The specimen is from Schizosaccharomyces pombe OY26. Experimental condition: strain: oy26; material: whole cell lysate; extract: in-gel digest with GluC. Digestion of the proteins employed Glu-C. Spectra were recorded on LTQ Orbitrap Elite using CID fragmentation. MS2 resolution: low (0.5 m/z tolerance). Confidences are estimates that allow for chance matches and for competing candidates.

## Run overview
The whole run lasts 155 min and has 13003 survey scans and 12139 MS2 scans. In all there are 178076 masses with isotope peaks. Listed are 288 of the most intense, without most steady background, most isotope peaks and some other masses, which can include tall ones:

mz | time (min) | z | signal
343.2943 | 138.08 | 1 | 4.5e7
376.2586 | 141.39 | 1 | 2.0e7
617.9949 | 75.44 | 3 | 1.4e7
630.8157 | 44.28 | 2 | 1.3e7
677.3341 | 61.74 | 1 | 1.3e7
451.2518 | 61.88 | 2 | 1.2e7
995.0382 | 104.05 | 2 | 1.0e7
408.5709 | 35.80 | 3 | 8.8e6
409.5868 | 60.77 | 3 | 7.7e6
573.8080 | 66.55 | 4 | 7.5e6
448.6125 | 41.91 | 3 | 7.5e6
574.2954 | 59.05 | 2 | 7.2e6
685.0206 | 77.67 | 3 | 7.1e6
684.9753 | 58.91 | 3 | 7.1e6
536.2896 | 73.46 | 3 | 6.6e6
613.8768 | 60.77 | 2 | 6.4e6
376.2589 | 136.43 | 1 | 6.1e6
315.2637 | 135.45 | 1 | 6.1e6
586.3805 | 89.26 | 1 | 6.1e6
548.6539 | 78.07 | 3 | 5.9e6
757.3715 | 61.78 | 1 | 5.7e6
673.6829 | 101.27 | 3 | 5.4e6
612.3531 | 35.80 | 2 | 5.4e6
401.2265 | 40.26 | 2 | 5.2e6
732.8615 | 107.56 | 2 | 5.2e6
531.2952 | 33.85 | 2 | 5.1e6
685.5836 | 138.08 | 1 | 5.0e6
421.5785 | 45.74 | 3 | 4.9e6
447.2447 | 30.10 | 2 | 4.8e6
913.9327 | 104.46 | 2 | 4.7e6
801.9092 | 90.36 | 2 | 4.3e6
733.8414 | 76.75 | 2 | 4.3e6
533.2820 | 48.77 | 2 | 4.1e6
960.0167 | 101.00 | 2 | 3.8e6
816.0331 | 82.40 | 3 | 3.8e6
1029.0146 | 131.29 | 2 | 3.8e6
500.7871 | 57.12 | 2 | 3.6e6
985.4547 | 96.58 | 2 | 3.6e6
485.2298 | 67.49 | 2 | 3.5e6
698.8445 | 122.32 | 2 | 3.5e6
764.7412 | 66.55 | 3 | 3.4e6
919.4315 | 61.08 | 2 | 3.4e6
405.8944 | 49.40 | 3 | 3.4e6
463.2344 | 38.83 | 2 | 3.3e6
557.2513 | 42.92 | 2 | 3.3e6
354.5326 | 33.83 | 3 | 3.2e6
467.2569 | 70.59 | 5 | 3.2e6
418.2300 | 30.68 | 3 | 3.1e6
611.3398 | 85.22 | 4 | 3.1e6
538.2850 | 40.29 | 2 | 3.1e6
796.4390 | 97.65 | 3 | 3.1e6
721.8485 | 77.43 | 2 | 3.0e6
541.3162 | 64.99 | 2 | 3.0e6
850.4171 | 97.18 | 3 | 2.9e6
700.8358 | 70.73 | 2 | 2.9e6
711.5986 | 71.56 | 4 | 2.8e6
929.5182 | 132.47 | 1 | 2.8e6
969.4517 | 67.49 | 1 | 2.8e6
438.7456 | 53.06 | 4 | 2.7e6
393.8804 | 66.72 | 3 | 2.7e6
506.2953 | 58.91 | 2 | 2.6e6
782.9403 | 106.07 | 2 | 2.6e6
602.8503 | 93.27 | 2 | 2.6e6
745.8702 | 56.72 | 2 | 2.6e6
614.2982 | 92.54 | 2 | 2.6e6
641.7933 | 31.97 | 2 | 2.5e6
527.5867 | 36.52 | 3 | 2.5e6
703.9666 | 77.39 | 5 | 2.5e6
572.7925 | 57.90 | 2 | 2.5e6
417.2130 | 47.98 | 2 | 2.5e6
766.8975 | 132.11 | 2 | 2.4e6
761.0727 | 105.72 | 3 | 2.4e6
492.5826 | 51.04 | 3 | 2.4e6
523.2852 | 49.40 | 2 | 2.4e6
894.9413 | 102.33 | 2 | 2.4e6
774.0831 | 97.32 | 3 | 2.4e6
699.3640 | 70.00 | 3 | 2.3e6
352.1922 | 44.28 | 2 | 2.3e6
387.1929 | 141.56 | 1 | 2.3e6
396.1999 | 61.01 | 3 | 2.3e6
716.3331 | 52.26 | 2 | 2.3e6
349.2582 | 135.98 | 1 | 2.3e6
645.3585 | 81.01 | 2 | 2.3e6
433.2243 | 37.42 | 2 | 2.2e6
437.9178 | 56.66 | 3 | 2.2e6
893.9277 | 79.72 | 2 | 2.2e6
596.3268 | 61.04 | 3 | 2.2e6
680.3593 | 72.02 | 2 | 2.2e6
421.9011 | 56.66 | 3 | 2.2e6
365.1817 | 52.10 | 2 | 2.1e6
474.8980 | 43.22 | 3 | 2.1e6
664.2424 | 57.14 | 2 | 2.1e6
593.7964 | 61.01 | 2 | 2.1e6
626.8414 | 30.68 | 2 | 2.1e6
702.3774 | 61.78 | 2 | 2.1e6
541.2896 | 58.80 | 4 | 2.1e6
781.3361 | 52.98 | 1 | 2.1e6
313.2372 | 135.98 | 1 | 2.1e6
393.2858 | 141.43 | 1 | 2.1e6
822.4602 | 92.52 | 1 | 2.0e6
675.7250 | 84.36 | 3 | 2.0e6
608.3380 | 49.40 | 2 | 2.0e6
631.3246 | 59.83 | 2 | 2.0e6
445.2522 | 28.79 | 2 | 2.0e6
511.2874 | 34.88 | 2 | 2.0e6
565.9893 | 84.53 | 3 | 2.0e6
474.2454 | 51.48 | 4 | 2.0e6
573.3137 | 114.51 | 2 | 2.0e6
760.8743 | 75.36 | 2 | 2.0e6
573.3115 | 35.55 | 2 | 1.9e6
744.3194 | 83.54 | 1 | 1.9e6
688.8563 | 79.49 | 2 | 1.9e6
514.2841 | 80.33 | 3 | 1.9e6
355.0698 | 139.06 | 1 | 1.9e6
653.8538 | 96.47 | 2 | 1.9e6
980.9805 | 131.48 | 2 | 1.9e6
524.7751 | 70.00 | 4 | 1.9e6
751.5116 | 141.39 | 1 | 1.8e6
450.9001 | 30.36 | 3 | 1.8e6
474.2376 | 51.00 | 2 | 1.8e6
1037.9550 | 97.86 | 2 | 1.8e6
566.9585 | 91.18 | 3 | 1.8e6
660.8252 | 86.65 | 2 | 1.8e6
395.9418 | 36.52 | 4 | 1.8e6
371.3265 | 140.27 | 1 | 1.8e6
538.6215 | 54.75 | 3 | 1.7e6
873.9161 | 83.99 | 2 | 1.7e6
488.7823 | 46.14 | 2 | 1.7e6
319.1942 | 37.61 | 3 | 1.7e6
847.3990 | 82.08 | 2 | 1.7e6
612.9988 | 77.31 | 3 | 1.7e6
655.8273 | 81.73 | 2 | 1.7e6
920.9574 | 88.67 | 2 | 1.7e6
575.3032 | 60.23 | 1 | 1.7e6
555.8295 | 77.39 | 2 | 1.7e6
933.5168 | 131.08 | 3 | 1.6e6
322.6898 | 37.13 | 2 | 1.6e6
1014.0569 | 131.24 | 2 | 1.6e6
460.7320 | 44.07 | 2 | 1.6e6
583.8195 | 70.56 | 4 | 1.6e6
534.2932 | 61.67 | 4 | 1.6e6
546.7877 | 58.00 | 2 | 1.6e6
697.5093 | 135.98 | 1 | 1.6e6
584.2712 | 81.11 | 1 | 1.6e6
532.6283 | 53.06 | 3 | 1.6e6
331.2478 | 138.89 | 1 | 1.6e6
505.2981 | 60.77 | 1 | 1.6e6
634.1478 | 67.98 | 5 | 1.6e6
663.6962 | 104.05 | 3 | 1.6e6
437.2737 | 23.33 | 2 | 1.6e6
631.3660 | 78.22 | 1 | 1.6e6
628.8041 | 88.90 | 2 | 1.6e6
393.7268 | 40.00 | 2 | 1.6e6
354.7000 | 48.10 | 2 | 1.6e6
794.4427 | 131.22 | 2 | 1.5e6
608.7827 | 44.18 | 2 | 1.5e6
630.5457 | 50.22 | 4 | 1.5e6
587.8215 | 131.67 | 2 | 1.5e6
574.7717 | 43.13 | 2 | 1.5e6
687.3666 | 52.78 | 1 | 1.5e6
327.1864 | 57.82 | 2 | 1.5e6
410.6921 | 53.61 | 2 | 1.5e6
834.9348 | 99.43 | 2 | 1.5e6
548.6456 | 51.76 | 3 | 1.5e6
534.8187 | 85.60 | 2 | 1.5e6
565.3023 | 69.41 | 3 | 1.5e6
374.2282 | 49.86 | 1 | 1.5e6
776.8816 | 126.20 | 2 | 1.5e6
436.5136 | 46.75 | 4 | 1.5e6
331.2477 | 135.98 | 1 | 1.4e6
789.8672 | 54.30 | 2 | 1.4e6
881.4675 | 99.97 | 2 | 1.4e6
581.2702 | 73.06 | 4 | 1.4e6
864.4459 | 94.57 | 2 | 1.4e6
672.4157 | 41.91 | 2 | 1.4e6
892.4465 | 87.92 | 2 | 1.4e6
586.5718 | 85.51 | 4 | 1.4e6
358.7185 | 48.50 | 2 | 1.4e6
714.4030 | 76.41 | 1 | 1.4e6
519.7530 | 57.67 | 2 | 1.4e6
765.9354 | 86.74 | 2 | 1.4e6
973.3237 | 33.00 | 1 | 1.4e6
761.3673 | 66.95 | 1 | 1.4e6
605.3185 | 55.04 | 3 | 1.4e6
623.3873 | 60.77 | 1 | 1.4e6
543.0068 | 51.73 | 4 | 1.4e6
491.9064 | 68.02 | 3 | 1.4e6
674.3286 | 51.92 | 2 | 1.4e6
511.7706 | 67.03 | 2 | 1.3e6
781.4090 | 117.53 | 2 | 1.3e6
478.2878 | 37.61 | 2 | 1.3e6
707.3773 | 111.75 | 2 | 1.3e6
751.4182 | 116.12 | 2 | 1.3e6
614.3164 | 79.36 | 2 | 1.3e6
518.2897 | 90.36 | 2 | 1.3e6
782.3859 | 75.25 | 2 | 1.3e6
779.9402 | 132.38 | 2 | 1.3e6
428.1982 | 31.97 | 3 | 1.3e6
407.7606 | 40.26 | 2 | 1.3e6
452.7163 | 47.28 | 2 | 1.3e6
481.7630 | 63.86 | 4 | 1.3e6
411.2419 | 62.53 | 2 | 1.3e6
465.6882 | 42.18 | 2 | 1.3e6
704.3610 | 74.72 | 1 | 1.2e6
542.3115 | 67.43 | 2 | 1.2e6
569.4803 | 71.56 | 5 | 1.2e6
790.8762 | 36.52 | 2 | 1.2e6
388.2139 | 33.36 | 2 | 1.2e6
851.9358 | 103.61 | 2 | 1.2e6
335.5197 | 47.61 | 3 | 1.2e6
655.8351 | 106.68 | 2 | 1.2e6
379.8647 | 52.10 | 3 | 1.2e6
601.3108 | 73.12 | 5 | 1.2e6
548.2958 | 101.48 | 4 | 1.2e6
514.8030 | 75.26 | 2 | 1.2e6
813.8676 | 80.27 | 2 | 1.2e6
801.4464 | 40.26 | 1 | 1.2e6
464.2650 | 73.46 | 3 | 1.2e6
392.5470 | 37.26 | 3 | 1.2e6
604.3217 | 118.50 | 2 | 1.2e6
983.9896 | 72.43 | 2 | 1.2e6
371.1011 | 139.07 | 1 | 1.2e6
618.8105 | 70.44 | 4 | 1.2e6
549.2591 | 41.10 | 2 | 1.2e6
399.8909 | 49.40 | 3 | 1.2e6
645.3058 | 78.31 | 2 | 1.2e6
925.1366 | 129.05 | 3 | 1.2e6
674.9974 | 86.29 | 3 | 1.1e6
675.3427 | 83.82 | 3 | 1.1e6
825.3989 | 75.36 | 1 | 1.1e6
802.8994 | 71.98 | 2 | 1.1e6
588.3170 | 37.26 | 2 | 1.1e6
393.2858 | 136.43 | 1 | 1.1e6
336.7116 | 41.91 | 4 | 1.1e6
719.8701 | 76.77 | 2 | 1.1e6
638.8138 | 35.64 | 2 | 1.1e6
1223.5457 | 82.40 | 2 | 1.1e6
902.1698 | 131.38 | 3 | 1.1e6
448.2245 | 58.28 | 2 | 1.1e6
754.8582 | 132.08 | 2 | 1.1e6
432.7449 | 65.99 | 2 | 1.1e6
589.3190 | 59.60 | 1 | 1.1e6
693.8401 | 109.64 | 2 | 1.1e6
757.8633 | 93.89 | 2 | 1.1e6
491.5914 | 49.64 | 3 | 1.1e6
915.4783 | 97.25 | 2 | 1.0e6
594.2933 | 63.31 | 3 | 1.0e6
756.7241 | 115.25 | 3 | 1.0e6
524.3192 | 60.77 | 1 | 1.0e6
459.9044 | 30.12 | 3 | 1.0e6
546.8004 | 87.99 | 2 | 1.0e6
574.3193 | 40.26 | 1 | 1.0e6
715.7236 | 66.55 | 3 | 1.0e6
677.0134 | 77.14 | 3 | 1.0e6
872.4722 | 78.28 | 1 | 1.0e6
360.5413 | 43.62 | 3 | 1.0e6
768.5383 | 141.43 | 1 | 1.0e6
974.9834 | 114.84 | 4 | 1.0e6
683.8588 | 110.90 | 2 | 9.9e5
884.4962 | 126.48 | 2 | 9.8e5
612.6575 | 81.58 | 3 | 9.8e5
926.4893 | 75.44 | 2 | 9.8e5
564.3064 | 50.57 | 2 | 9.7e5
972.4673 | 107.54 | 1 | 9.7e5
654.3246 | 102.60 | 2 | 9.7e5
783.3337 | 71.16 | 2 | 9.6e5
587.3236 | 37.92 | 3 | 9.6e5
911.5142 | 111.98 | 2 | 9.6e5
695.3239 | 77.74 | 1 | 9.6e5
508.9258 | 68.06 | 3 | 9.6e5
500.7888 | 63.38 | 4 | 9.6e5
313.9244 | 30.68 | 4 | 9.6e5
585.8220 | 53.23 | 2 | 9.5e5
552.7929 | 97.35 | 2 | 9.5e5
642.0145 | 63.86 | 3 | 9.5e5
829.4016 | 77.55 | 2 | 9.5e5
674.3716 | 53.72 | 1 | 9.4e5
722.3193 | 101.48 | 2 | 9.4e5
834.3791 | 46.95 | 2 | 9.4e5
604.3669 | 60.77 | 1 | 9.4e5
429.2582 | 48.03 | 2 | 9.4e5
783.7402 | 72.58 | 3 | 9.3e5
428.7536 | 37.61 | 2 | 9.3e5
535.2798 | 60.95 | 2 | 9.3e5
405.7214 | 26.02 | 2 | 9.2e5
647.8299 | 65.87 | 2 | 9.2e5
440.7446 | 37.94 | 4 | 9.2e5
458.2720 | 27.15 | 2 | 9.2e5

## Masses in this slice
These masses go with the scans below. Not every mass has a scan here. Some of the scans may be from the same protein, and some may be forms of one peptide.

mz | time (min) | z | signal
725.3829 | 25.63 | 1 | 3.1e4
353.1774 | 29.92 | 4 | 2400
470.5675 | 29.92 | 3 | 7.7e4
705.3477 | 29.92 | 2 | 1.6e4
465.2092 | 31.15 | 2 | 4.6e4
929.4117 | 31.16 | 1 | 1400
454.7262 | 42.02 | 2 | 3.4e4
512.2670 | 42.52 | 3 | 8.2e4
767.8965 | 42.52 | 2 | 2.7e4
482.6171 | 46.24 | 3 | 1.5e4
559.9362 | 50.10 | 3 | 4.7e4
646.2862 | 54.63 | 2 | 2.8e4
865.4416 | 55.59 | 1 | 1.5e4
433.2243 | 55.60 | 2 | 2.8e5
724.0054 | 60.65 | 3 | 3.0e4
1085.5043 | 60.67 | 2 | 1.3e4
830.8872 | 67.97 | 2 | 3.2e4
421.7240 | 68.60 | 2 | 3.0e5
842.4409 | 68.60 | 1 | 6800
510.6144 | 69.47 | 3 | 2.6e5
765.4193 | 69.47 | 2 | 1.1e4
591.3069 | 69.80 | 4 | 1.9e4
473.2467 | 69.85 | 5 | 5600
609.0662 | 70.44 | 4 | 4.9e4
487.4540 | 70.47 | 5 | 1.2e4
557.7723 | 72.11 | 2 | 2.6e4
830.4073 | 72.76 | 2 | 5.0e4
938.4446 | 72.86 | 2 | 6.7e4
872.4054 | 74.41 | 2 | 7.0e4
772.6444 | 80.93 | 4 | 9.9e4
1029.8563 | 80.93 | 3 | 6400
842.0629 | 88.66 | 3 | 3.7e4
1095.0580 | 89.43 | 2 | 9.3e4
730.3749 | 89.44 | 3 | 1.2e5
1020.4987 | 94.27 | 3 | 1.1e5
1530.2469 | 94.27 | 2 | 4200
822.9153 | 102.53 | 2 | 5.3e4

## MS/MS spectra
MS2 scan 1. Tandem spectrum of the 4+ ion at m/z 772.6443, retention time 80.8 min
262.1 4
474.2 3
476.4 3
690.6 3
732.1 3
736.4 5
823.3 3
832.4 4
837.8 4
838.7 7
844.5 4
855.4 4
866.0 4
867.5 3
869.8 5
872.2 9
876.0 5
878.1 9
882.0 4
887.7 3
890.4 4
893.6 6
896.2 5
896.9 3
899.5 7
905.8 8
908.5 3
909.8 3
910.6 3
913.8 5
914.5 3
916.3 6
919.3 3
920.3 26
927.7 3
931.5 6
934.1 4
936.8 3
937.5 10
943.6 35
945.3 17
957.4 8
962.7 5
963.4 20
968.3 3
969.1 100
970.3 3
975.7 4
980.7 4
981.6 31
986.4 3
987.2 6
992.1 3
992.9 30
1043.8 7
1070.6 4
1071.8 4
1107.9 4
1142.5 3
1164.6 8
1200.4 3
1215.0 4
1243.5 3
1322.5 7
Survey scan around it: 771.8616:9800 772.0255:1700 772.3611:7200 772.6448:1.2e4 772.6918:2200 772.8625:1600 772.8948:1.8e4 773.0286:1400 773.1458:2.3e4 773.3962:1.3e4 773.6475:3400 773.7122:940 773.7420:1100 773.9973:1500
Explained peaks: 262.1 [y2 +NE] | 476.4 [y4 +TL] | 992.9 [b19 2+] | 957.4 [y9-H2O]
First choice: IAASDSNSLNDDQRKALQGKDAVLTTLNE - highly likely
Source protein: Uncharacterized protein C12G12.07c (SPAC12G12.07c, Q09871)

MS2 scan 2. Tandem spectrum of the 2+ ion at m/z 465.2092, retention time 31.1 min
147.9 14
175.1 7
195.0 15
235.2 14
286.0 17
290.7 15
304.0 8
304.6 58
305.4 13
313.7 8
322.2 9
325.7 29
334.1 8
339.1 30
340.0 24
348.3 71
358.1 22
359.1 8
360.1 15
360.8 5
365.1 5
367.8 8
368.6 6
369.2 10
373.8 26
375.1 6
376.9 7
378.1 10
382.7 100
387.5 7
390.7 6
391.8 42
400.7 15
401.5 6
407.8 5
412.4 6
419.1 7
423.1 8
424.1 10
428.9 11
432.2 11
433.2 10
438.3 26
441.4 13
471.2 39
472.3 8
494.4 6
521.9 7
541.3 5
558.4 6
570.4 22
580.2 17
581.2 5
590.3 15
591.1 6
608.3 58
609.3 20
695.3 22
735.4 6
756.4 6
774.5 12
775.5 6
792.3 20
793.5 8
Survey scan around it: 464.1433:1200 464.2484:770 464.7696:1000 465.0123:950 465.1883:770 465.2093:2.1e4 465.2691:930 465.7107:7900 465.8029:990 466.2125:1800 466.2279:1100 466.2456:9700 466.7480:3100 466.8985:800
Explained peaks: 147.9 [y1 +E] | 235.2 [y2 +S] | 322.2 [y3 +S] | 792.3 [y7] | 195.0 [b2 +HG] | 358.1 [b3 +Y] | 471.2 [b4 +L] | 608.3 [b5 +H] | 304.6 [b5 2+] | 695.3 [b6 +S] | 348.3 [b6 2+] | 391.8 [b7 2+ +S] | 304.0 [y3-H2O] | 590.3 [b5-H2O] | 580.2 [a5] | 472.3 [b4 isotope] | 591.1 [b5-H2O isotope] | 609.3 [b5 isotope] | 793.5 [y7 isotope]
First choice: HGYLHSSE - almost certain
Source protein: Dolichyl-phosphate-mannose--protein mannosyltransferase 1 (ogm1, O13898)

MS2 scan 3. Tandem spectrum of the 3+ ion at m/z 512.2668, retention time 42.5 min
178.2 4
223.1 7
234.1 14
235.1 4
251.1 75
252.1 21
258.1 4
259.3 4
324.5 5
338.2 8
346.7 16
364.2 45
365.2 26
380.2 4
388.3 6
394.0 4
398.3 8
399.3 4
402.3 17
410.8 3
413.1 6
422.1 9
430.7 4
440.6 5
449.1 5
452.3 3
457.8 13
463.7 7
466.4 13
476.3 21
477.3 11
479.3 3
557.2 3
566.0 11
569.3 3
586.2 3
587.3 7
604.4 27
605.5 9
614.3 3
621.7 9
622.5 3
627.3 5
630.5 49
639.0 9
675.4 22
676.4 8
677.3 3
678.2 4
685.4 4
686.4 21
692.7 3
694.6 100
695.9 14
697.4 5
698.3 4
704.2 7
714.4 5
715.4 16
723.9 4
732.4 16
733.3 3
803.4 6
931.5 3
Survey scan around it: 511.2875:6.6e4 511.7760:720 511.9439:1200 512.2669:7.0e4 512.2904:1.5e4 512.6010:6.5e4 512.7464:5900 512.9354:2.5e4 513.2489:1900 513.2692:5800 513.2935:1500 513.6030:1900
Explained peaks: 476.3 [y4] | 732.4 [y6 +QK] | 430.7 [y7 2+ +Q] | 675.4 [b7] | 338.2 [b7 2+] | 803.4 [b8 +Q] | 566.0 [b11 2+ +QKA] | 630.5 [b12 2+ +E] | 694.6 [b13 2+ +Q] | 714.4 [y6-H2O] | 715.4 [y6-NH3] | 402.3 [b8 2+ or b4-H2O] | 466.4 [y8 2+ or b9 2+] | 604.4 [b6 or y5] | 676.4 [b7 isotope] | 733.3 [y6 isotope]
First choice: AGYKLAAQQKAEQE - almost certain
Source protein: Dolichyl-phosphate-mannose--protein mannosyltransferase 1 (ogm1, O13898)

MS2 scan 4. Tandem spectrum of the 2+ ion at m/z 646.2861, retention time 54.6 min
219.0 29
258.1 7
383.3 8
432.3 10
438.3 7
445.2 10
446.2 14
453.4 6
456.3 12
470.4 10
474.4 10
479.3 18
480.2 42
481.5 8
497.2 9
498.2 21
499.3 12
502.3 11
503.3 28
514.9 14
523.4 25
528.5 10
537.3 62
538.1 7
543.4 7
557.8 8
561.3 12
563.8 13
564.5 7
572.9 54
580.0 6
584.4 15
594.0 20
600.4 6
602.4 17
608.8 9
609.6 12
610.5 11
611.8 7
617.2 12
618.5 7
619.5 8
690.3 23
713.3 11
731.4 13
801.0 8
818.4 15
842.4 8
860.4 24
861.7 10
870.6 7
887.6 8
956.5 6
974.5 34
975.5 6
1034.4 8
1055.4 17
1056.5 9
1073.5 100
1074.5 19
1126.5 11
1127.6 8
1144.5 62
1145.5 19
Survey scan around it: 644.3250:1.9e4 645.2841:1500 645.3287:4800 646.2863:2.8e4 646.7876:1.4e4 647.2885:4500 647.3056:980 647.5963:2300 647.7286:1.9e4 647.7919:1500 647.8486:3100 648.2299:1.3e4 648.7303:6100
Explained peaks: 219.0 [y2 +AE] | 432.3 [y4 +NV] | 561.3 [y5 +E] | 690.3 [y6 +E] | 818.4 [y7 +Q] | 1034.4 [y9 +SE] | 258.1 [b3 +SVA] | 474.4 [b5 +SE] | 602.4 [b6 +Q] | 731.4 [b7 +E] | 860.4 [b8 +E] | 974.5 [b9 +N] | 1073.5 [b10 +V] | 1144.5 [b11 +A] | 456.3 [b5-H2O] | 713.3 [b7-H2O] | 842.4 [b8-H2O] | 956.5 [b9-H2O] | 1055.4 [b10-H2O] | 1126.5 [b11-H2O] | 446.2 [a5] | 975.5 [b9 isotope] | 1074.5 [b10 isotope] | 1145.5 [b11 isotope]
First choice: SVASEQEENVAE - almost certain
Source protein: Dolichyl-phosphate-mannose--protein mannosyltransferase 1 (ogm1, O13898)

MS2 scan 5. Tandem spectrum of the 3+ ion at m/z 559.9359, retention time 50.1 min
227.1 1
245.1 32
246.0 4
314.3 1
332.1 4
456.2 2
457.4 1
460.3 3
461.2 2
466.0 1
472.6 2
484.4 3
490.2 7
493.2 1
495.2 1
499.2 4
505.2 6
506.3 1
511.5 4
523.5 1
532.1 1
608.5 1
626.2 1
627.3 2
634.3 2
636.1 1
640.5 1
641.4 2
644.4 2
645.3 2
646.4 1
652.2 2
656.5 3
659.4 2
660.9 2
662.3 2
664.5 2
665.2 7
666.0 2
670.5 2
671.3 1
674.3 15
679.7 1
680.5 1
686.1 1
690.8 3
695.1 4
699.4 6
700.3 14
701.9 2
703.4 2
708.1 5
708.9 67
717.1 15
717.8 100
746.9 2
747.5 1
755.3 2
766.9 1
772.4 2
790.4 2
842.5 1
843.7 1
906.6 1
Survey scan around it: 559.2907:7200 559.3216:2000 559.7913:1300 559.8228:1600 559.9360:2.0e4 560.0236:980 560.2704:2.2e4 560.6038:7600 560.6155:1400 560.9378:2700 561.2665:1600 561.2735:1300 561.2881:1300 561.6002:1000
Explained peaks: 245.1 [y2 +PE] | 332.1 [y3 +S] | 665.2 [y6 +DSM] | 644.4 [b5] | 674.3 [b11 2+] | 717.8 [b12 2+ +S] | 499.2 [b4-NH3] | 627.3 [b5-NH3] | 755.3 [b6-NH3] | 666.0 [y6 isotope]
First choice: QKQMQQKLDSMSPE - highly likely
Source protein: Uncharacterized protein C12G12.07c (SPAC12G12.07c, Q09871)

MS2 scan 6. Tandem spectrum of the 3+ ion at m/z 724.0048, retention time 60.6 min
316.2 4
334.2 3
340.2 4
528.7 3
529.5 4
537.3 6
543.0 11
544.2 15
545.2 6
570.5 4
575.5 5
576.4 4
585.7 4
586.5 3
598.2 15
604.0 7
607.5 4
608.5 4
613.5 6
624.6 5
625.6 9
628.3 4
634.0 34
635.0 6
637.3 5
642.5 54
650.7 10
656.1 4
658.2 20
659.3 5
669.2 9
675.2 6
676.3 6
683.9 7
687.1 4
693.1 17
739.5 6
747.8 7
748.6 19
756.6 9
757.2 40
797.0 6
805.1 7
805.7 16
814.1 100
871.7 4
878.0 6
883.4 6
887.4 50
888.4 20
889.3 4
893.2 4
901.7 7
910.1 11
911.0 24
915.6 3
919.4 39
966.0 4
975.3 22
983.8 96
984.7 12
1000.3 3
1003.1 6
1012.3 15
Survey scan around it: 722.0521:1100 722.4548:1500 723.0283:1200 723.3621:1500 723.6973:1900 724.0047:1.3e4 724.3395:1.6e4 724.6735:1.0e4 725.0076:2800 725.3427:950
Explained peaks: 544.2 [y5] | 658.2 [y6 +N] | 887.4 [y8 +TQ] | 1000.3 [y9 +I] | 598.2 [b6] | 528.7 [b10 2+] | 585.7 [b11 2+ +N] | 642.5 [b12 2+ +I] | 693.1 [b13 2+ +T] | 757.2 [b14 2+ +Q] | 814.1 [b15 2+ +N] | 919.4 [b17 2+ +PI] | 983.8 [b18 2+ +E] | 1012.3 [b19 2+ +G] | 910.1 [b17-H2O 2+] | 545.2 [y5 isotope] | 659.3 [y6 isotope] | 888.4 [y8 isotope]
First choice: PSQGNNKNSENITQNPIEGE - almost certain
Source protein: Uncharacterized protein C12G12.07c (SPAC12G12.07c, Q09871)

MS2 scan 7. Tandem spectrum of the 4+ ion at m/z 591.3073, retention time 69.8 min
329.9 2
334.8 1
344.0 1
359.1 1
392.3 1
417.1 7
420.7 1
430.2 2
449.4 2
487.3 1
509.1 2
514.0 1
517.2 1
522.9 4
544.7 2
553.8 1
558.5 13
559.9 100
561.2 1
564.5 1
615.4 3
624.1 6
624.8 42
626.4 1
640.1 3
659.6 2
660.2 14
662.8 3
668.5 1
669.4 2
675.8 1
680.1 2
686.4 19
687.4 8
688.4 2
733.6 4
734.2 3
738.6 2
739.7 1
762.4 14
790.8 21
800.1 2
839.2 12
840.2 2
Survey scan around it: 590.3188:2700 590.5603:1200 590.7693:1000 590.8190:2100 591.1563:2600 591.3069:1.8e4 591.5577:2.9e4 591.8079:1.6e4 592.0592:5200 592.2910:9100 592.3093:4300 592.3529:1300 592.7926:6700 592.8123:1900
Explained peaks: 624.8 [y12 2+] | 660.2 [y13 2+ +A] | 733.6 [y14 2+ +F] | 762.4 [y15 2+ +G] | 790.8 [y16 2+ +G] | 839.2 [y17 2+ +P] | 559.9 [y17 3+] | 615.4 [b6] | 686.4 [b7 +A] | 522.9 [b11 2+] | 558.5 [b12 2+ +A] | 687.4 [b7 isotope]
First choice: KKDDGAAPGGFAPSFRGGFGRPVA - highly likely
Source protein: Small ribosomal subunit protein eS10B (rps1002, O13614)

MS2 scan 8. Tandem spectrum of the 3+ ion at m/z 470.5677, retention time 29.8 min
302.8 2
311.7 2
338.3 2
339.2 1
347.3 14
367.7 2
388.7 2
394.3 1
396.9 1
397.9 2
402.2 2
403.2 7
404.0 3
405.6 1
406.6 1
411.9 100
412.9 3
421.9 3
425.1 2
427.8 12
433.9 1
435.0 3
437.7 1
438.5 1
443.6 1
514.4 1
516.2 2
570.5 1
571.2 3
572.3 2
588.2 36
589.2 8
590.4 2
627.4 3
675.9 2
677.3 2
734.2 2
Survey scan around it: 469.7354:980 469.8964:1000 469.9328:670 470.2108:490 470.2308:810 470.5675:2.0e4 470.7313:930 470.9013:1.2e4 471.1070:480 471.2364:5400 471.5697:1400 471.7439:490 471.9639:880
Explained peaks: 411.9 [y7 2+] | 627.4 [y12 2+] | 588.2 [b6] | 571.2 [b6-NH3] | 572.3 [b6-NH3 isotope] | 589.2 [b6 isotope]
First choice: RSSAADAGYRRAE - highly likely
Source protein: Small ribosomal subunit protein eS10B (rps1002, O13614)

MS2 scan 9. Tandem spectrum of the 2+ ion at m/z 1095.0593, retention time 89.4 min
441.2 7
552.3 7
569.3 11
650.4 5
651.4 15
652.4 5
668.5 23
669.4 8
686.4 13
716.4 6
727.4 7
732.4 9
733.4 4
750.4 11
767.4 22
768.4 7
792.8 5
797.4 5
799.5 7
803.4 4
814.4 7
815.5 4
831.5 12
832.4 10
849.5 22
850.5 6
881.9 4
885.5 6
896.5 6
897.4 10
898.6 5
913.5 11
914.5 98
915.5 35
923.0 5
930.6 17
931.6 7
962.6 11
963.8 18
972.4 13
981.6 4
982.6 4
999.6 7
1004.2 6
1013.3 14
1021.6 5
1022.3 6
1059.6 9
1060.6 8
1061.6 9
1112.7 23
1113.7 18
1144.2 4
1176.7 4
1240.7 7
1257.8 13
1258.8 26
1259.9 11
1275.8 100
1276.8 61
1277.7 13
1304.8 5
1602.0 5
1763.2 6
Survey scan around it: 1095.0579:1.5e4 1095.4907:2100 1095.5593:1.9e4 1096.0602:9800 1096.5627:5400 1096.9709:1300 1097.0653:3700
Explained peaks: 716.4 [y6] | 914.5 [y8 +PT] | 1304.8 [y11 +NIY] | 881.9 [y16 2+] | 727.4 [b7] | 885.5 [b9 +GT] | 999.6 [b10 +N] | 1112.7 [b11 +I] | 1275.8 [b12 +Y] | 1602.0 [b15 +PTQ] | 972.4 [b18 2+ +NQV] | 799.5 [y7-H2O] | 896.5 [y8-H2O] | 897.4 [y8-NH3] | 1059.6 [y9-H2O] | 767.4 [b8-NH3] | 981.6 [b10-H2O] | 1257.8 [b12-H2O] | 1258.8 [b12-NH3] | 768.4 [b8-NH3 isotope] | 898.6 [y8-NH3 isotope] | 915.5 [y8 isotope] | 1113.7 [b11 isotope] | 1259.9 [b12-NH3 isotope] | 1276.8 [b12 isotope]
First choice: VDVLGKDGTNIYPTQNQVVE - almost certain
Source protein: Uncharacterized protein C12G12.07c (SPAC12G12.07c, Q09871)

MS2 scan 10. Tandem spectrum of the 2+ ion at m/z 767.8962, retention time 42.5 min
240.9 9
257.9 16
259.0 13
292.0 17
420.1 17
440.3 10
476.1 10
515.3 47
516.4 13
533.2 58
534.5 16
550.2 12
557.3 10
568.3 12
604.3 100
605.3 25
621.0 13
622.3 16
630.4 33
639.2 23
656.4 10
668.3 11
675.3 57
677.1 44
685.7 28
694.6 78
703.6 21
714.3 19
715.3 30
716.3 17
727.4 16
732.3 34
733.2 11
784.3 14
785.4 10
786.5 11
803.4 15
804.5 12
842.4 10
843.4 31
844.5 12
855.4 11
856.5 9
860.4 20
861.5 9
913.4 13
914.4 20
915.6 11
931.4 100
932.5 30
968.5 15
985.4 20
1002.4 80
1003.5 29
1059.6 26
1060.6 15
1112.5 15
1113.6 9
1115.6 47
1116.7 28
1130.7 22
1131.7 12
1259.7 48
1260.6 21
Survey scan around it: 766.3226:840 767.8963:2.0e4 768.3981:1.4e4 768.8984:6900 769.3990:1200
The same neutral mass as scan 3, in a different charge state and at about the same time. Shared peaks include scan 3's b7, b8, b12 2+, y4 and y6.
Explained peaks: 476.1 [y4] | 732.3 [y6 +QK] | 860.4 [y7 +Q] | 931.4 [y8 +A] | 1002.4 [y9 +A] | 1115.6 [y10 +L] | 622.3 [y11 2+ +K] | 292.0 [b3 +AGY] | 420.1 [b4 +K] | 533.2 [b5 +L] | 675.3 [b7 +AA] | 803.4 [b8 +Q] | 1059.6 [b10 +QK] | 1130.7 [b11 +A] | 1259.7 [b12 +E] | 630.4 [b12 2+] | 715.3 [y6-NH3] | 843.4 [y7-NH3] | 985.4 [y9-NH3] | 515.3 [b5-H2O] | 1112.5 [b11-H2O] | 604.3 [y5 or b6] | 913.4 [b9-H2O or y8-H2O] | 914.4 [y8-NH3 or b9-NH3] | 516.4 [b5-H2O isotope] | 716.3 [y6-NH3 isotope] | 733.2 [y6 isotope] | 844.5 [y7-NH3 isotope] | 861.5 [y7 isotope] | 932.5 [y8 isotope] | 1003.5 [y9 isotope] | 1060.6 [b10 isotope] | 1113.6 [b11-H2O isotope] | 1116.7 [y10 isotope] | 1131.7 [b11 isotope] | 1260.6 [b12 isotope]
First choice: AGYKLAAQQKAEQE - almost certain
Source protein: Dolichyl-phosphate-mannose--protein mannosyltransferase 1 (ogm1, O13898)

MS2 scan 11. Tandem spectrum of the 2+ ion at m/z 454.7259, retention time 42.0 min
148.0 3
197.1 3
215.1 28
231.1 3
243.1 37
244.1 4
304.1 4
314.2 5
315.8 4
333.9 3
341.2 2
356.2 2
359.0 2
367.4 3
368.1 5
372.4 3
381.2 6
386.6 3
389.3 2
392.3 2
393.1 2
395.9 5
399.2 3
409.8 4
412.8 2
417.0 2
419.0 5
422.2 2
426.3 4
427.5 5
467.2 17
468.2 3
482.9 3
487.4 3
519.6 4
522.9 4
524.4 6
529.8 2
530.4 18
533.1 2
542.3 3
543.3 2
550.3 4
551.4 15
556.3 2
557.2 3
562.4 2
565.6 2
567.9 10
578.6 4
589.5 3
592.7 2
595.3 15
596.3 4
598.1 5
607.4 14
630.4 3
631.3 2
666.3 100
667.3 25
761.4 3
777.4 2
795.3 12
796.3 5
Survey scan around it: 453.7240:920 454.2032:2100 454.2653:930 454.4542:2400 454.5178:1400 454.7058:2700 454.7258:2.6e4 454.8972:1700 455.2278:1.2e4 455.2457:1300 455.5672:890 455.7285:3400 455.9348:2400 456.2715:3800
Explained peaks: 148.0 [y1 +E] | 304.1 [y2 +R] | 467.2 [y3 +Y] | 595.3 [y4 +Q] | 666.3 [y5 +A] | 795.3 [y6 +E] | 243.1 [b2 +IE] | 314.2 [b3 +A] | 761.4 [b6 +QYR] | 777.4 [y6-H2O] | 215.1 [a2] | 468.2 [y3 isotope] | 596.3 [y4 isotope] | 667.3 [y5 isotope] | 796.3 [y6 isotope]
First choice: IEAQYRE - almost certain
Source protein: Uncharacterized protein C12G12.07c (SPAC12G12.07c, Q09871)

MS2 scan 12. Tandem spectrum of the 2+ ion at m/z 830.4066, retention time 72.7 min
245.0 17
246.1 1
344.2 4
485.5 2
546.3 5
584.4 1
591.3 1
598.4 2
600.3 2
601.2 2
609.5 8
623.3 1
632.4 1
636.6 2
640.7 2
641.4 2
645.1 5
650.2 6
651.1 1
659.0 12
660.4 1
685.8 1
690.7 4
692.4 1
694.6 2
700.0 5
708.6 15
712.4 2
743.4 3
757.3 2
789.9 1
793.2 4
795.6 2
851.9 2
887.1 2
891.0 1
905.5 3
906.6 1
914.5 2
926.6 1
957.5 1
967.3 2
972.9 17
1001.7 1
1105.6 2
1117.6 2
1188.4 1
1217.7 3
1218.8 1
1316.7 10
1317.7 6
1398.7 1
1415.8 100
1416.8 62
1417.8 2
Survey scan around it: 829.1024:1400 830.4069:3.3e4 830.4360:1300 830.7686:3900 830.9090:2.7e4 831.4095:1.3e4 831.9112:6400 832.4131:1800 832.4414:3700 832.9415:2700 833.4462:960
Explained peaks: 245.0 [y2 +PE] | 344.2 [y3 +V] | 712.4 [b7] | 1217.7 [b12] | 609.5 [b12 2+] | 1316.7 [b13 +V] | 659.0 [b13 2+] | 1415.8 [b14 +V] | 708.6 [b14 2+] | 1218.8 [b12 isotope] | 1317.7 [b13 isotope] | 1416.8 [b14 isotope]
First choice: KAVADLNDSSTDVVPE - almost certain
Source protein: Uncharacterized protein C12G12.07c (SPAC12G12.07c, Q09871)

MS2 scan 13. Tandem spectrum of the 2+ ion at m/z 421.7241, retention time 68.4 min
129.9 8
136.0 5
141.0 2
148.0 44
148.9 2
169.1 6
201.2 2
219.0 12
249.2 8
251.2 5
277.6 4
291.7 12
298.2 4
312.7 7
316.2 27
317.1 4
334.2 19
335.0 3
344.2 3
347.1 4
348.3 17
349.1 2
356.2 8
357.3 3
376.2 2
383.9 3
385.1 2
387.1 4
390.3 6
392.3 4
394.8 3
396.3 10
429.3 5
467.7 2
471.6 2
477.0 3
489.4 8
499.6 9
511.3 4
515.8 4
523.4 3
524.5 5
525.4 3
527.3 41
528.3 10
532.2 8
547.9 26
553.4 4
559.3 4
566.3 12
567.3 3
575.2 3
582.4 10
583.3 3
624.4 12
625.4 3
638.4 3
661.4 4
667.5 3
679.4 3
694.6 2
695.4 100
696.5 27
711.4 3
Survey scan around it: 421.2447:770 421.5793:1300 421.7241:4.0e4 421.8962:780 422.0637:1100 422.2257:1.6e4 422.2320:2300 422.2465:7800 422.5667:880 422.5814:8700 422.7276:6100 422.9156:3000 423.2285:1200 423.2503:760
Explained peaks: 148.0 [y1 +E] | 219.0 [y2 +A] | 316.2 [y3 +P] | 429.3 [y4 +L] | 566.3 [y5 +H] | 679.4 [y6 +L] | 527.3 [b4] | 624.4 [b5 +P] | 695.4 [b6 +A] | 348.3 [b6 2+] | 298.2 [y3-H2O] | 661.4 [y6-H2O] | 396.3 [b3-H2O] | 249.2 [a2] | 528.3 [b4 isotope] | 567.3 [y5 isotope] | 625.4 [b5 isotope] | 696.5 [b6 isotope]
First choice: YLHLPAE - almost certain
Source protein: Small ribosomal subunit protein eS10B (rps1002, O13614) (or a close relative)

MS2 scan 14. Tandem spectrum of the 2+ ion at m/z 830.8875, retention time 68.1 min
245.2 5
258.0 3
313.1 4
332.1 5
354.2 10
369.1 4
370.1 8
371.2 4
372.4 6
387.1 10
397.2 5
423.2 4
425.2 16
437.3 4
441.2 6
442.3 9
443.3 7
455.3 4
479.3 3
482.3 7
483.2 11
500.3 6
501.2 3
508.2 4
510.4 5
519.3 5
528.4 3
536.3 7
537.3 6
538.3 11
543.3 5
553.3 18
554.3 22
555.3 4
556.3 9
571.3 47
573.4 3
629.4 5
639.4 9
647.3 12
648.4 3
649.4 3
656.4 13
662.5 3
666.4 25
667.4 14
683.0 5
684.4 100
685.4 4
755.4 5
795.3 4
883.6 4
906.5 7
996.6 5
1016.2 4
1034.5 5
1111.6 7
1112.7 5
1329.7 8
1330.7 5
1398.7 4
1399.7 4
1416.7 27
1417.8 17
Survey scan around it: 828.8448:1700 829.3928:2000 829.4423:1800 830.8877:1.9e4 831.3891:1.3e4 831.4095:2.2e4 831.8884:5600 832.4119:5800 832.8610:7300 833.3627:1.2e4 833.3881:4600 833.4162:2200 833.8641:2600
Explained peaks: 245.2 [y2 +PE] | 332.1 [y3 +S] | 906.5 [y8] | 1034.5 [y9 +Q] | 755.4 [b6] | 883.6 [b7 +K] | 442.3 [b7 2+] | 996.6 [b8 +L] | 1111.6 [b9 +D] | 556.3 [b9 2+] | 1329.7 [b11 +SM] | 1416.7 [b12 +S] | 482.3 [b4-NH3] | 656.4 [b11-H2O 2+] | 1398.7 [b12-H2O] | 1399.7 [b12-NH3] | 647.3 [y11 2+ or y6-H2O] | 1112.7 [b9 isotope] | 1330.7 [b11 isotope] | 1417.8 [b12 isotope]
First choice: [-17.0265]-QKQMQQKLDSMSPE - almost certain
Source protein: Uncharacterized protein C12G12.07c (SPAC12G12.07c, Q09871)

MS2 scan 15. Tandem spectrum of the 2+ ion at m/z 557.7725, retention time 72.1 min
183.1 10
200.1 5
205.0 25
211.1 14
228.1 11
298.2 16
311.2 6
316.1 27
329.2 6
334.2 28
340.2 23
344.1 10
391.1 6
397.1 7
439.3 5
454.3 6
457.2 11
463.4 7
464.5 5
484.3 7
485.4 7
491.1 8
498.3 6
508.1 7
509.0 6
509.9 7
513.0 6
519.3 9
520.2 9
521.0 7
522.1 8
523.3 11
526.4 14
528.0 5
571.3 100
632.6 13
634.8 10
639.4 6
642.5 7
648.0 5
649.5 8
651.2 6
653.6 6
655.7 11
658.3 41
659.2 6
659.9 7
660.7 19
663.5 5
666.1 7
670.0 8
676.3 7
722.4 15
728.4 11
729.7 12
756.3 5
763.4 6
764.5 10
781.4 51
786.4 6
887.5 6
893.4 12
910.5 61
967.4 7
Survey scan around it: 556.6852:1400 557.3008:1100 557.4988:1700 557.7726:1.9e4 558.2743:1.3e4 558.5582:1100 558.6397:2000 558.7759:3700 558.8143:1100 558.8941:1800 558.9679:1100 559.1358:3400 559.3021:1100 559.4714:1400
Explained peaks: 205.0 [y2 +GE] | 334.2 [y3 +E] | 658.3 [y6 +NPI] | 786.4 [y7 +Q] | 887.5 [y8 +T] | 228.1 [b2 +NI] | 329.2 [b3 +T] | 457.2 [b4 +Q] | 571.3 [b5 +N] | 781.4 [b7 +PI] | 910.5 [b8 +E] | 967.4 [b9 +G] | 316.1 [y3-H2O] | 211.1 [b2-NH3] | 311.2 [b3-H2O] | 439.3 [b4-H2O] | 763.4 [b7-H2O] | 893.4 [b8-NH3] | 200.1 [a2] | 659.2 [y6 isotope]
First choice: NITQNPIEGE - almost certain
Source protein: Uncharacterized protein C12G12.07c (SPAC12G12.07c, Q09871)

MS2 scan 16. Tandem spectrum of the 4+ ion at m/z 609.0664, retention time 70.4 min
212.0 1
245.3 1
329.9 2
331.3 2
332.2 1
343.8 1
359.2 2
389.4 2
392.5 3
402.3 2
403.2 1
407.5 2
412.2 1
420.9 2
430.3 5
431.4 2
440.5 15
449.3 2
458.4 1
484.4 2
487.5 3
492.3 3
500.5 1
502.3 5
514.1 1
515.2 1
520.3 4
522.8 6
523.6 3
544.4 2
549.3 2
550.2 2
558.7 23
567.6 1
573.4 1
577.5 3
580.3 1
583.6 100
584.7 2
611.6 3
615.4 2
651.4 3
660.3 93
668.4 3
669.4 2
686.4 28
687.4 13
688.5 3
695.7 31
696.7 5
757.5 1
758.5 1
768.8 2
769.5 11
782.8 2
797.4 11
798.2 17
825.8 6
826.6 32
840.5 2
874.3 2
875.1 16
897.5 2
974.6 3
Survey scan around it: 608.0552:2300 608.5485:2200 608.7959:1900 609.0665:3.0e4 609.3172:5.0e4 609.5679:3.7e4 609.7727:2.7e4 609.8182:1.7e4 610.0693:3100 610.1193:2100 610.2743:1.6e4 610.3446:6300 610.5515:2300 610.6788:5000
Relative to scan 7, the neutral mass is about 71.04 Da heavier. Recurring here: that scan's b6, b7, b11 2+ and b12 2+. Moved by the same mass, divided by the ion's charge: scan 7's y12 2+ to 660.3 (y13 2+ here), y13 2+ to 695.7 (y14 2+ here), y15 2+ to 797.4 (y16 2+ here), y17 3+ to 583.6 (y18 3+ here).
Explained peaks: 611.6 [y12 2+] | 660.3 [y13 2+ +P] | 440.5 [y13 3+] | 695.7 [y14 2+ +A] | 797.4 [y16 2+ +GF] | 583.6 [y18 3+ +PG] | 544.4 [b5] | 615.4 [b6 +A] | 686.4 [b7 +A] | 392.5 [b8 2+ +P] | 840.5 [b9 +G] | 522.8 [b11 2+ +GF] | 558.7 [b12 2+ +A] | 668.4 [b7-H2O] | 549.3 [b12-H2O 2+] | 669.4 [b7-H2O isotope] | 687.4 [b7 isotope]
First choice: KKDDGAAPGGFAPSFRGGFGRPVAA - almost certain
Source protein: Small ribosomal subunit protein eS10B (rps1002, O13614)

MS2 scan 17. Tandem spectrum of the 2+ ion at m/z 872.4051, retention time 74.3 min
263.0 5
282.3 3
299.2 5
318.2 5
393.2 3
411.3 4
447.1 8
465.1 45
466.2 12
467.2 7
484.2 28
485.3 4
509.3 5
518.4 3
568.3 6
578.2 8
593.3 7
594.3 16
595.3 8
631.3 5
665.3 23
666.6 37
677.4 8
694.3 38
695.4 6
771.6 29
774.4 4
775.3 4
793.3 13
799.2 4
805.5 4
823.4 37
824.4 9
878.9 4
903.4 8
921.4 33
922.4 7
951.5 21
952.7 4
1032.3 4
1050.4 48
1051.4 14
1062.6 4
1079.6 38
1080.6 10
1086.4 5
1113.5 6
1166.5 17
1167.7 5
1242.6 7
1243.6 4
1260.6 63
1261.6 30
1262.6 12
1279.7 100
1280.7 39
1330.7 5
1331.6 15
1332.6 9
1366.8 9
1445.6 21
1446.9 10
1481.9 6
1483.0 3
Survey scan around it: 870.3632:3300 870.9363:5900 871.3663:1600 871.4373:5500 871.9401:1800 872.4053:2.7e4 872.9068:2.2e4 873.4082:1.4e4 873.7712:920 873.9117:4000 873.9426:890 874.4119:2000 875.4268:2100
Explained peaks: 263.0 [y2 +DE] | 465.1 [y4 +SD] | 578.2 [y5 +I] | 665.3 [y6 +S] | 793.3 [y7 +Q] | 921.4 [y8 +Q] | 1050.4 [y9 +E] | 1260.6 [y11 +PI] | 1445.6 [y13 +GQ] | 299.2 [b3 +QAV] | 484.2 [b5 +GQ] | 694.3 [b7 +PI] | 823.4 [b8 +E] | 951.5 [b9 +Q] | 1079.6 [b10 +Q] | 1166.5 [b11 +S] | 1279.7 [b12 +I] | 1366.8 [b13 +S] | 447.1 [y4-H2O] | 775.3 [y7-H2O] | 903.4 [y8-H2O] | 1032.3 [y9-H2O] | 1242.6 [y11-H2O] | 282.3 [b3-NH3] | 677.4 [b7-NH3] | 805.5 [b8-H2O] | 1062.6 [b10-NH3] | 485.3 [b5 isotope] | 695.4 [b7 isotope] | 824.4 [b8 isotope] | 922.4 [y8 isotope] | 952.7 [b9 isotope] | 1051.4 [y9 isotope] | 1080.6 [b10 isotope] | 1167.7 [b11 isotope] | 1280.7 [b12 isotope]
First choice: QAVGQPIEQQSISDDE - almost certain
Source protein: Uncharacterized protein C12G12.07c (SPAC12G12.07c, Q09871)

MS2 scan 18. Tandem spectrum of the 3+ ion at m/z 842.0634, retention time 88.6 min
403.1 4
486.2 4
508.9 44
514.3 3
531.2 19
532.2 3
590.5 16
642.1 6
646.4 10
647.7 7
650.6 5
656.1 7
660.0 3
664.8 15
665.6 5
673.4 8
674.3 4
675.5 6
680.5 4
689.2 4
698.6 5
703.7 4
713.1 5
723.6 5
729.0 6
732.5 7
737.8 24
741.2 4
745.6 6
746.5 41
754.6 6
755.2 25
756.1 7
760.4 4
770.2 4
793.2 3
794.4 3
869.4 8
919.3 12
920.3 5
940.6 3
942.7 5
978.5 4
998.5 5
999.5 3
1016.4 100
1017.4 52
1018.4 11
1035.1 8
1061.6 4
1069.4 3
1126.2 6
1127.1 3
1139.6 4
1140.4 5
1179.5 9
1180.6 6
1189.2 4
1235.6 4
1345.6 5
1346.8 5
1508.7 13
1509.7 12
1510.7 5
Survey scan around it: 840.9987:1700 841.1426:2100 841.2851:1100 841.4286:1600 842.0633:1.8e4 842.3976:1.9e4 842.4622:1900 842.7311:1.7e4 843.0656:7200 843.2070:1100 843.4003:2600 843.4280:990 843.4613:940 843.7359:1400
Explained peaks: 403.1 [y3 +RVE] | 531.2 [y4 +Q] | 646.4 [y5 +D] | 919.3 [y7 +SW] | 1016.4 [y8 +P] | 508.9 [y8 2+] | 1179.5 [y9 +Y] | 590.5 [y9 2+] | 1126.2 [y18 2+] | 1345.6 [b12] | 673.4 [b12 2+] | 1508.7 [b13 +Y] | 755.2 [b13 2+] | 1061.6 [b18 2+] | 1139.6 [b19 2+ +R] | 1189.2 [b20 2+ +V] | 514.3 [y4-NH3] | 998.5 [y8-H2O] | 664.8 [b12-NH3 2+ or b12-H2O 2+] | 532.2 [y4 isotope] | 920.3 [y7 isotope] | 1017.4 [y8 isotope] | 1180.6 [y9 isotope] | 1509.7 [b13 isotope]
First choice: GDTPLNKNLNDYYPSWDQRVE - almost certain
Source protein: Dolichyl-phosphate-mannose--protein mannosyltransferase 1 (ogm1, O13898)

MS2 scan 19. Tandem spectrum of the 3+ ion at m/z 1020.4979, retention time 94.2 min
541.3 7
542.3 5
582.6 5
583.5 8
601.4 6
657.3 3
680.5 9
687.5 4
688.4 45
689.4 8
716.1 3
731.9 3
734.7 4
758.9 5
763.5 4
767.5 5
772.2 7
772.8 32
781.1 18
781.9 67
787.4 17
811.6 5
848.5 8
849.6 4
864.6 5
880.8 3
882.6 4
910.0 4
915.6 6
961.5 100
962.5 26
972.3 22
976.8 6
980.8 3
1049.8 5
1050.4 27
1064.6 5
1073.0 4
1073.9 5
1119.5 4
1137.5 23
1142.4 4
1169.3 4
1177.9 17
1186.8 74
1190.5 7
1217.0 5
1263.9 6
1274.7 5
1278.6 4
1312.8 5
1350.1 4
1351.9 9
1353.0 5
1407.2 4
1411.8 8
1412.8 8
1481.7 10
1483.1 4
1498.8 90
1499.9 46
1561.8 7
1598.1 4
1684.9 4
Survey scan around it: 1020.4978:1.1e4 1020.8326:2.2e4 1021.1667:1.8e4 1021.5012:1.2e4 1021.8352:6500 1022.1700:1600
Explained peaks: 688.4 [y6] | 787.4 [y7 +V] | 915.6 [y8 +Q] | 1498.8 [y14] | 1684.9 [y16 +SV] | 680.5 [b6] | 848.5 [b8 +PA] | 961.5 [b9 +L] | 1274.7 [b12 +PSE] | 731.9 [b14 2+ +TS] | 1561.8 [b15 +V] | 781.1 [b15 2+] | 1073.0 [b21 2+] | 1137.5 [b22 2+ +Q] | 1186.8 [b23 2+ +V] | 1407.2 [b27 2+] | 1481.7 [y14-NH3] | 1177.9 [b23-H2O 2+] | 772.8 [b15-H2O 2+ or b15-NH3 2+] | 689.4 [y6 isotope] | 849.6 [b8 isotope] | 962.5 [b9 isotope] | 1499.9 [y14 isotope]
First choice: GQHVEEPALPSETSVPANSTLQVPTENVE - highly likely
Source protein: Uncharacterized protein C12G12.07c (SPAC12G12.07c, Q09871)

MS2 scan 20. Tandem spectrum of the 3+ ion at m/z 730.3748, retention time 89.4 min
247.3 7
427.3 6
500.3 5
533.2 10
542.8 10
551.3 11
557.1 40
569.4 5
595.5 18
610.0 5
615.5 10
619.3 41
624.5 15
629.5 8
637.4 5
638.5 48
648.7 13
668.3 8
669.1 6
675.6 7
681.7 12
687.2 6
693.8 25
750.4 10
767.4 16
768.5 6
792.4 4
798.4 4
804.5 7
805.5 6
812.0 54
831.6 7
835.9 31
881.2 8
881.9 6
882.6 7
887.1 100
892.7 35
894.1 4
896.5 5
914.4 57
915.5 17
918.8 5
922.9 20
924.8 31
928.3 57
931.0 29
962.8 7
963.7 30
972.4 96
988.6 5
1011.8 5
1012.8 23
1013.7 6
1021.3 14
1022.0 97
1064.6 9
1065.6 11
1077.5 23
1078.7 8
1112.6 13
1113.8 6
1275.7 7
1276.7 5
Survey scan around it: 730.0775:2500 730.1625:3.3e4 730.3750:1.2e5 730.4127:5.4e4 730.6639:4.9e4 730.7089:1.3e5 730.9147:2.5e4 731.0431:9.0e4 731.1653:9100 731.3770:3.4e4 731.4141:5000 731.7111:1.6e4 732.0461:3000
Same neutral mass as scan 9, in a different charge state and at about the same time. The peaks in common include scan 9's b11, b12, b18 2+, y8 and y16 2+.
Explained peaks: 247.3 [y2 +VE] | 914.4 [y8] | 1077.5 [y9 +Y] | 881.9 [y16 2+] | 427.3 [b4] | 500.3 [b10 2+] | 1112.6 [b11 +I] | 557.1 [b11 2+] | 1275.7 [b12 +Y] | 638.5 [b12 2+] | 687.2 [b13 2+ +P] | 922.9 [b17 2+] | 972.4 [b18 2+ +V] | 1022.0 [b19 2+ +V] | 896.5 [y8-H2O] | 767.4 [b8-NH3] | 629.5 [b12-H2O 2+] | 792.4 [b15-H2O 2+] | 768.5 [b8-NH3 isotope] | 915.5 [y8 isotope] | 1276.7 [b12 isotope]
First choice: VDVLGKDGTNIYPTQNQVVE - highly likely
Source protein: Uncharacterized protein C12G12.07c (SPAC12G12.07c, Q09871)

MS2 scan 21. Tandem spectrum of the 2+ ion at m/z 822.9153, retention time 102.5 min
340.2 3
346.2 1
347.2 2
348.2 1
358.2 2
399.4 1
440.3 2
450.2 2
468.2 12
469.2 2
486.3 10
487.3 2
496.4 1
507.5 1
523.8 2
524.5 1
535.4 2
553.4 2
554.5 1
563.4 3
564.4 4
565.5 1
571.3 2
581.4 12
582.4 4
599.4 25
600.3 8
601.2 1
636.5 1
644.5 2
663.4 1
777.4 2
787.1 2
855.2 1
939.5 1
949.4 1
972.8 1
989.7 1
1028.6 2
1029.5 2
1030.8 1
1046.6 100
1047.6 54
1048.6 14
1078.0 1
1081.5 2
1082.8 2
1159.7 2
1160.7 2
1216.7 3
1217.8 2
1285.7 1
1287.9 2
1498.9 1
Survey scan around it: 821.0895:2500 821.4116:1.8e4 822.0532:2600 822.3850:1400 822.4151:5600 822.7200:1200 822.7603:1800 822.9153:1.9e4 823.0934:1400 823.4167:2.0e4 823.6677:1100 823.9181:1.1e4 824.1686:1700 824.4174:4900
Explained peaks: no assignments
First choice: none found

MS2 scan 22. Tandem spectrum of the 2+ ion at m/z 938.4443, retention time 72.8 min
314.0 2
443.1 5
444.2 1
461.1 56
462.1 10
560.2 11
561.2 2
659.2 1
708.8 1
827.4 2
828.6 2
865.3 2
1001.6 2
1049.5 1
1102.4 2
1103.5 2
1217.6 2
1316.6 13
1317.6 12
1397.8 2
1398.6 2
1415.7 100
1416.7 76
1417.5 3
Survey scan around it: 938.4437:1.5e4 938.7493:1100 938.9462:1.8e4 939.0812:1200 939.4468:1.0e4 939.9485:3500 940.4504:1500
Compared with scan 12, this peptide measures about 216.08 Da heavier. Recurring here: scan 12's b12, b13 and b14. Moved by the same mass: scan 12's y2 to 461.1 (y4 here), y3 to 560.2 (y5 here).
Explained peaks: 461.1 [y4] | 560.2 [y5 +V] | 1049.5 [y10] | 827.4 [b8] | 1102.4 [b11 +SST] | 1217.6 [b12 +D] | 1316.6 [b13 +V] | 1415.7 [b14 +V] | 443.1 [y4-H2O] | 1397.8 [b14-H2O] | 1398.6 [b14-NH3] | 444.2 [y4-H2O isotope] | 462.1 [y4 isotope] | 561.2 [y5 isotope] | 1317.6 [b13 isotope] | 1416.7 [b14 isotope]
First choice: KAVADLNDSSTDVVPESE - highly likely
Source protein: Uncharacterized protein C12G12.07c (SPAC12G12.07c, Q09871)

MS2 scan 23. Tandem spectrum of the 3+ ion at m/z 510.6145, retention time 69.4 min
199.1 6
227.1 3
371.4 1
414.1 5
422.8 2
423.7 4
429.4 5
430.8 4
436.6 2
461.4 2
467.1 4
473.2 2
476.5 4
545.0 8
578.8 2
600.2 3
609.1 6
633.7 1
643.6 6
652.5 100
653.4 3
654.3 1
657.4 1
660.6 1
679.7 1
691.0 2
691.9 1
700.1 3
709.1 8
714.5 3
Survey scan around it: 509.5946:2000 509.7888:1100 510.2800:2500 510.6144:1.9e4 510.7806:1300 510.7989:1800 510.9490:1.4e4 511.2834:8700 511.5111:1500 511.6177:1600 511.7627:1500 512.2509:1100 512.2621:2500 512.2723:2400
Explained peaks: 430.8 [y7 2+] | 545.0 [y9 2+ +ID] | 609.1 [y10 2+ +Q] | 652.5 [y11 2+ +S] | 709.1 [y12 2+ +L] | 227.1 [b2 +LL] | 199.1 [a2]
First choice: LLSQIDATRIRDE - almost certain
Source protein: Uncharacterized protein C12G12.07c (SPAC12G12.07c, Q09871)

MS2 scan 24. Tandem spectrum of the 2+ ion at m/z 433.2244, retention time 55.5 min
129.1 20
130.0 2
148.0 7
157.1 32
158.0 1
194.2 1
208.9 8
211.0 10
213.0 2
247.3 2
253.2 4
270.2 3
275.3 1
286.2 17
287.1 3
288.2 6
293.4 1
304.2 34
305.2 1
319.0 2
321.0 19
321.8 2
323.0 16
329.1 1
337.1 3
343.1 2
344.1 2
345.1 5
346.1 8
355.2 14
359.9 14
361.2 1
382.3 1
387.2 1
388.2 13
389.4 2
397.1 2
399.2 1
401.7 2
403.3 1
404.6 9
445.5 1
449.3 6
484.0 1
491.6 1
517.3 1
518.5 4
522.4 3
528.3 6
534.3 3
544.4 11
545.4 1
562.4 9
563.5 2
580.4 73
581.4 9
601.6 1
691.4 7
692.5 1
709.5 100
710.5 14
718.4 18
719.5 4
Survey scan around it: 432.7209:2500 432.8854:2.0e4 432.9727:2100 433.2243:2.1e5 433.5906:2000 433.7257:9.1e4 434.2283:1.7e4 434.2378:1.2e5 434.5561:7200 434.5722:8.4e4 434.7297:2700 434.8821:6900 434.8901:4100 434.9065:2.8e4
Explained peaks: 148.0 [y1 +E] | 304.2 [y2 +R] | 580.4 [y4 +YL] | 709.5 [y5 +E] | 355.2 [y5 2+] | 157.1 [b2 +GV] | 286.2 [b3 +E] | 449.3 [b4 +Y] | 562.4 [b5 +L] | 718.4 [b6 +R] | 359.9 [b6 2+] | 691.4 [y5-H2O] | 544.4 [b5-H2O] | 129.1 [a2] | 534.3 [a5] | 545.4 [b5-H2O isotope] | 563.5 [b5 isotope] | 581.4 [y4 isotope] | 692.5 [y5-H2O isotope] | 710.5 [y5 isotope] | 719.5 [b6 isotope]
First choice: GVEYLRE - almost certain
Source protein: Small ribosomal subunit protein eS10B (rps1002, O13614) (or a close relative)

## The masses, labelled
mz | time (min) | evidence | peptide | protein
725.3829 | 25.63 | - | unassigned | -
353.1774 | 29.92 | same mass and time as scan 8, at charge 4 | RSSAADAGYRRAE | rps1002
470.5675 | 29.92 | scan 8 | RSSAADAGYRRAE | rps1002
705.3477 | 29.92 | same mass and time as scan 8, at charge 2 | RSSAADAGYRRAE | rps1002
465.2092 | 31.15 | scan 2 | HGYLHSSE | ogm1
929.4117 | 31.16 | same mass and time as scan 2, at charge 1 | HGYLHSSE | ogm1
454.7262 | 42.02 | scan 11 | IEAQYRE | SPAC12G12.07c
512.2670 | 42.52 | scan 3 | AGYKLAAQQKAEQE | ogm1
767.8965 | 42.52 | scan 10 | AGYKLAAQQKAEQE | ogm1
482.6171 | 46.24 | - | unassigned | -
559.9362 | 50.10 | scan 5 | QKQMQQKLDSMSPE | SPAC12G12.07c
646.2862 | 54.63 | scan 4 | SVASEQEENVAE | ogm1
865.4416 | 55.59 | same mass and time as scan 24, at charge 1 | GVEYLRE | rps1002 (or a close relative)
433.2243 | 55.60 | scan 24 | GVEYLRE | rps1002 (or a close relative)
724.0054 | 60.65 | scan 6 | PSQGNNKNSENITQNPIEGE | SPAC12G12.07c
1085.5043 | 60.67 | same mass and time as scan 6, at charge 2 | PSQGNNKNSENITQNPIEGE | SPAC12G12.07c
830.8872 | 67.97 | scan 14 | [-17.0265]-QKQMQQKLDSMSPE | SPAC12G12.07c
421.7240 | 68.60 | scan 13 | YLHLPAE | rps1002 (or a close relative)
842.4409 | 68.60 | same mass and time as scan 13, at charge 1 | YLHLPAE | rps1002 (or a close relative)
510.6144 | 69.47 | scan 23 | LLSQIDATRIRDE | SPAC12G12.07c
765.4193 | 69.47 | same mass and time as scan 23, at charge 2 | LLSQIDATRIRDE | SPAC12G12.07c
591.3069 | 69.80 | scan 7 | KKDDGAAPGGFAPSFRGGFGRPVA | rps1002
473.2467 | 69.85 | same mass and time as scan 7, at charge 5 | KKDDGAAPGGFAPSFRGGFGRPVA | rps1002
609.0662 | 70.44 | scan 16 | KKDDGAAPGGFAPSFRGGFGRPVAA | rps1002
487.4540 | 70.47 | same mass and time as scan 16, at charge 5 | KKDDGAAPGGFAPSFRGGFGRPVAA | rps1002
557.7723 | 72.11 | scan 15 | NITQNPIEGE | SPAC12G12.07c
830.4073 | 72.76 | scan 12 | KAVADLNDSSTDVVPE | SPAC12G12.07c
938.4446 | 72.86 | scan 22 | KAVADLNDSSTDVVPESE | SPAC12G12.07c
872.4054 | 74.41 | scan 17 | QAVGQPIEQQSISDDE | SPAC12G12.07c
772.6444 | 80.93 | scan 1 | IAASDSNSLNDDQRKALQGKDAVLTTLNE | SPAC12G12.07c
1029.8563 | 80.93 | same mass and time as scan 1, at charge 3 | IAASDSNSLNDDQRKALQGKDAVLTTLNE | SPAC12G12.07c
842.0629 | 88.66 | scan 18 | GDTPLNKNLNDYYPSWDQRVE | ogm1
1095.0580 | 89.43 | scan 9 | VDVLGKDGTNIYPTQNQVVE | SPAC12G12.07c
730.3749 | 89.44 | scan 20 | VDVLGKDGTNIYPTQNQVVE | SPAC12G12.07c
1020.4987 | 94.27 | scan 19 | GQHVEEPALPSETSVPANSTLQVPTENVE | SPAC12G12.07c
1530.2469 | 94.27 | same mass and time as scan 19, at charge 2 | GQHVEEPALPSETSVPANSTLQVPTENVE | SPAC12G12.07c
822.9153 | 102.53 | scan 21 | unassigned | -

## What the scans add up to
- Scans 1, 5, 6, 9, 11, 12, 14, 15, 17, 19, 20, 22 and 23: 11 peptides of Uncharacterized protein C12G12.07c (SPAC12G12.07c, Q09871). These scans cover residues 2-21, 50-78, 82-94, 112-118, 170-187, 224-239 and 261-323 of its 412 residues.
- Scans 2, 3, 4, 10 and 18: 4 peptides of Dolichyl-phosphate-mannose--protein mannosyltransferase 1 (ogm1, O13898). These scans cover residues 328-335, 755-789 and 875-886 of its 893 residues.
- Scans 7, 8, 13, 16 and 24: 5 peptides of Small ribosomal subunit protein eS10B (rps1002, O13614). These scans cover residues 72-85 and 110-147 of its 147 residues. 2 of the peptides could also come from a close relative.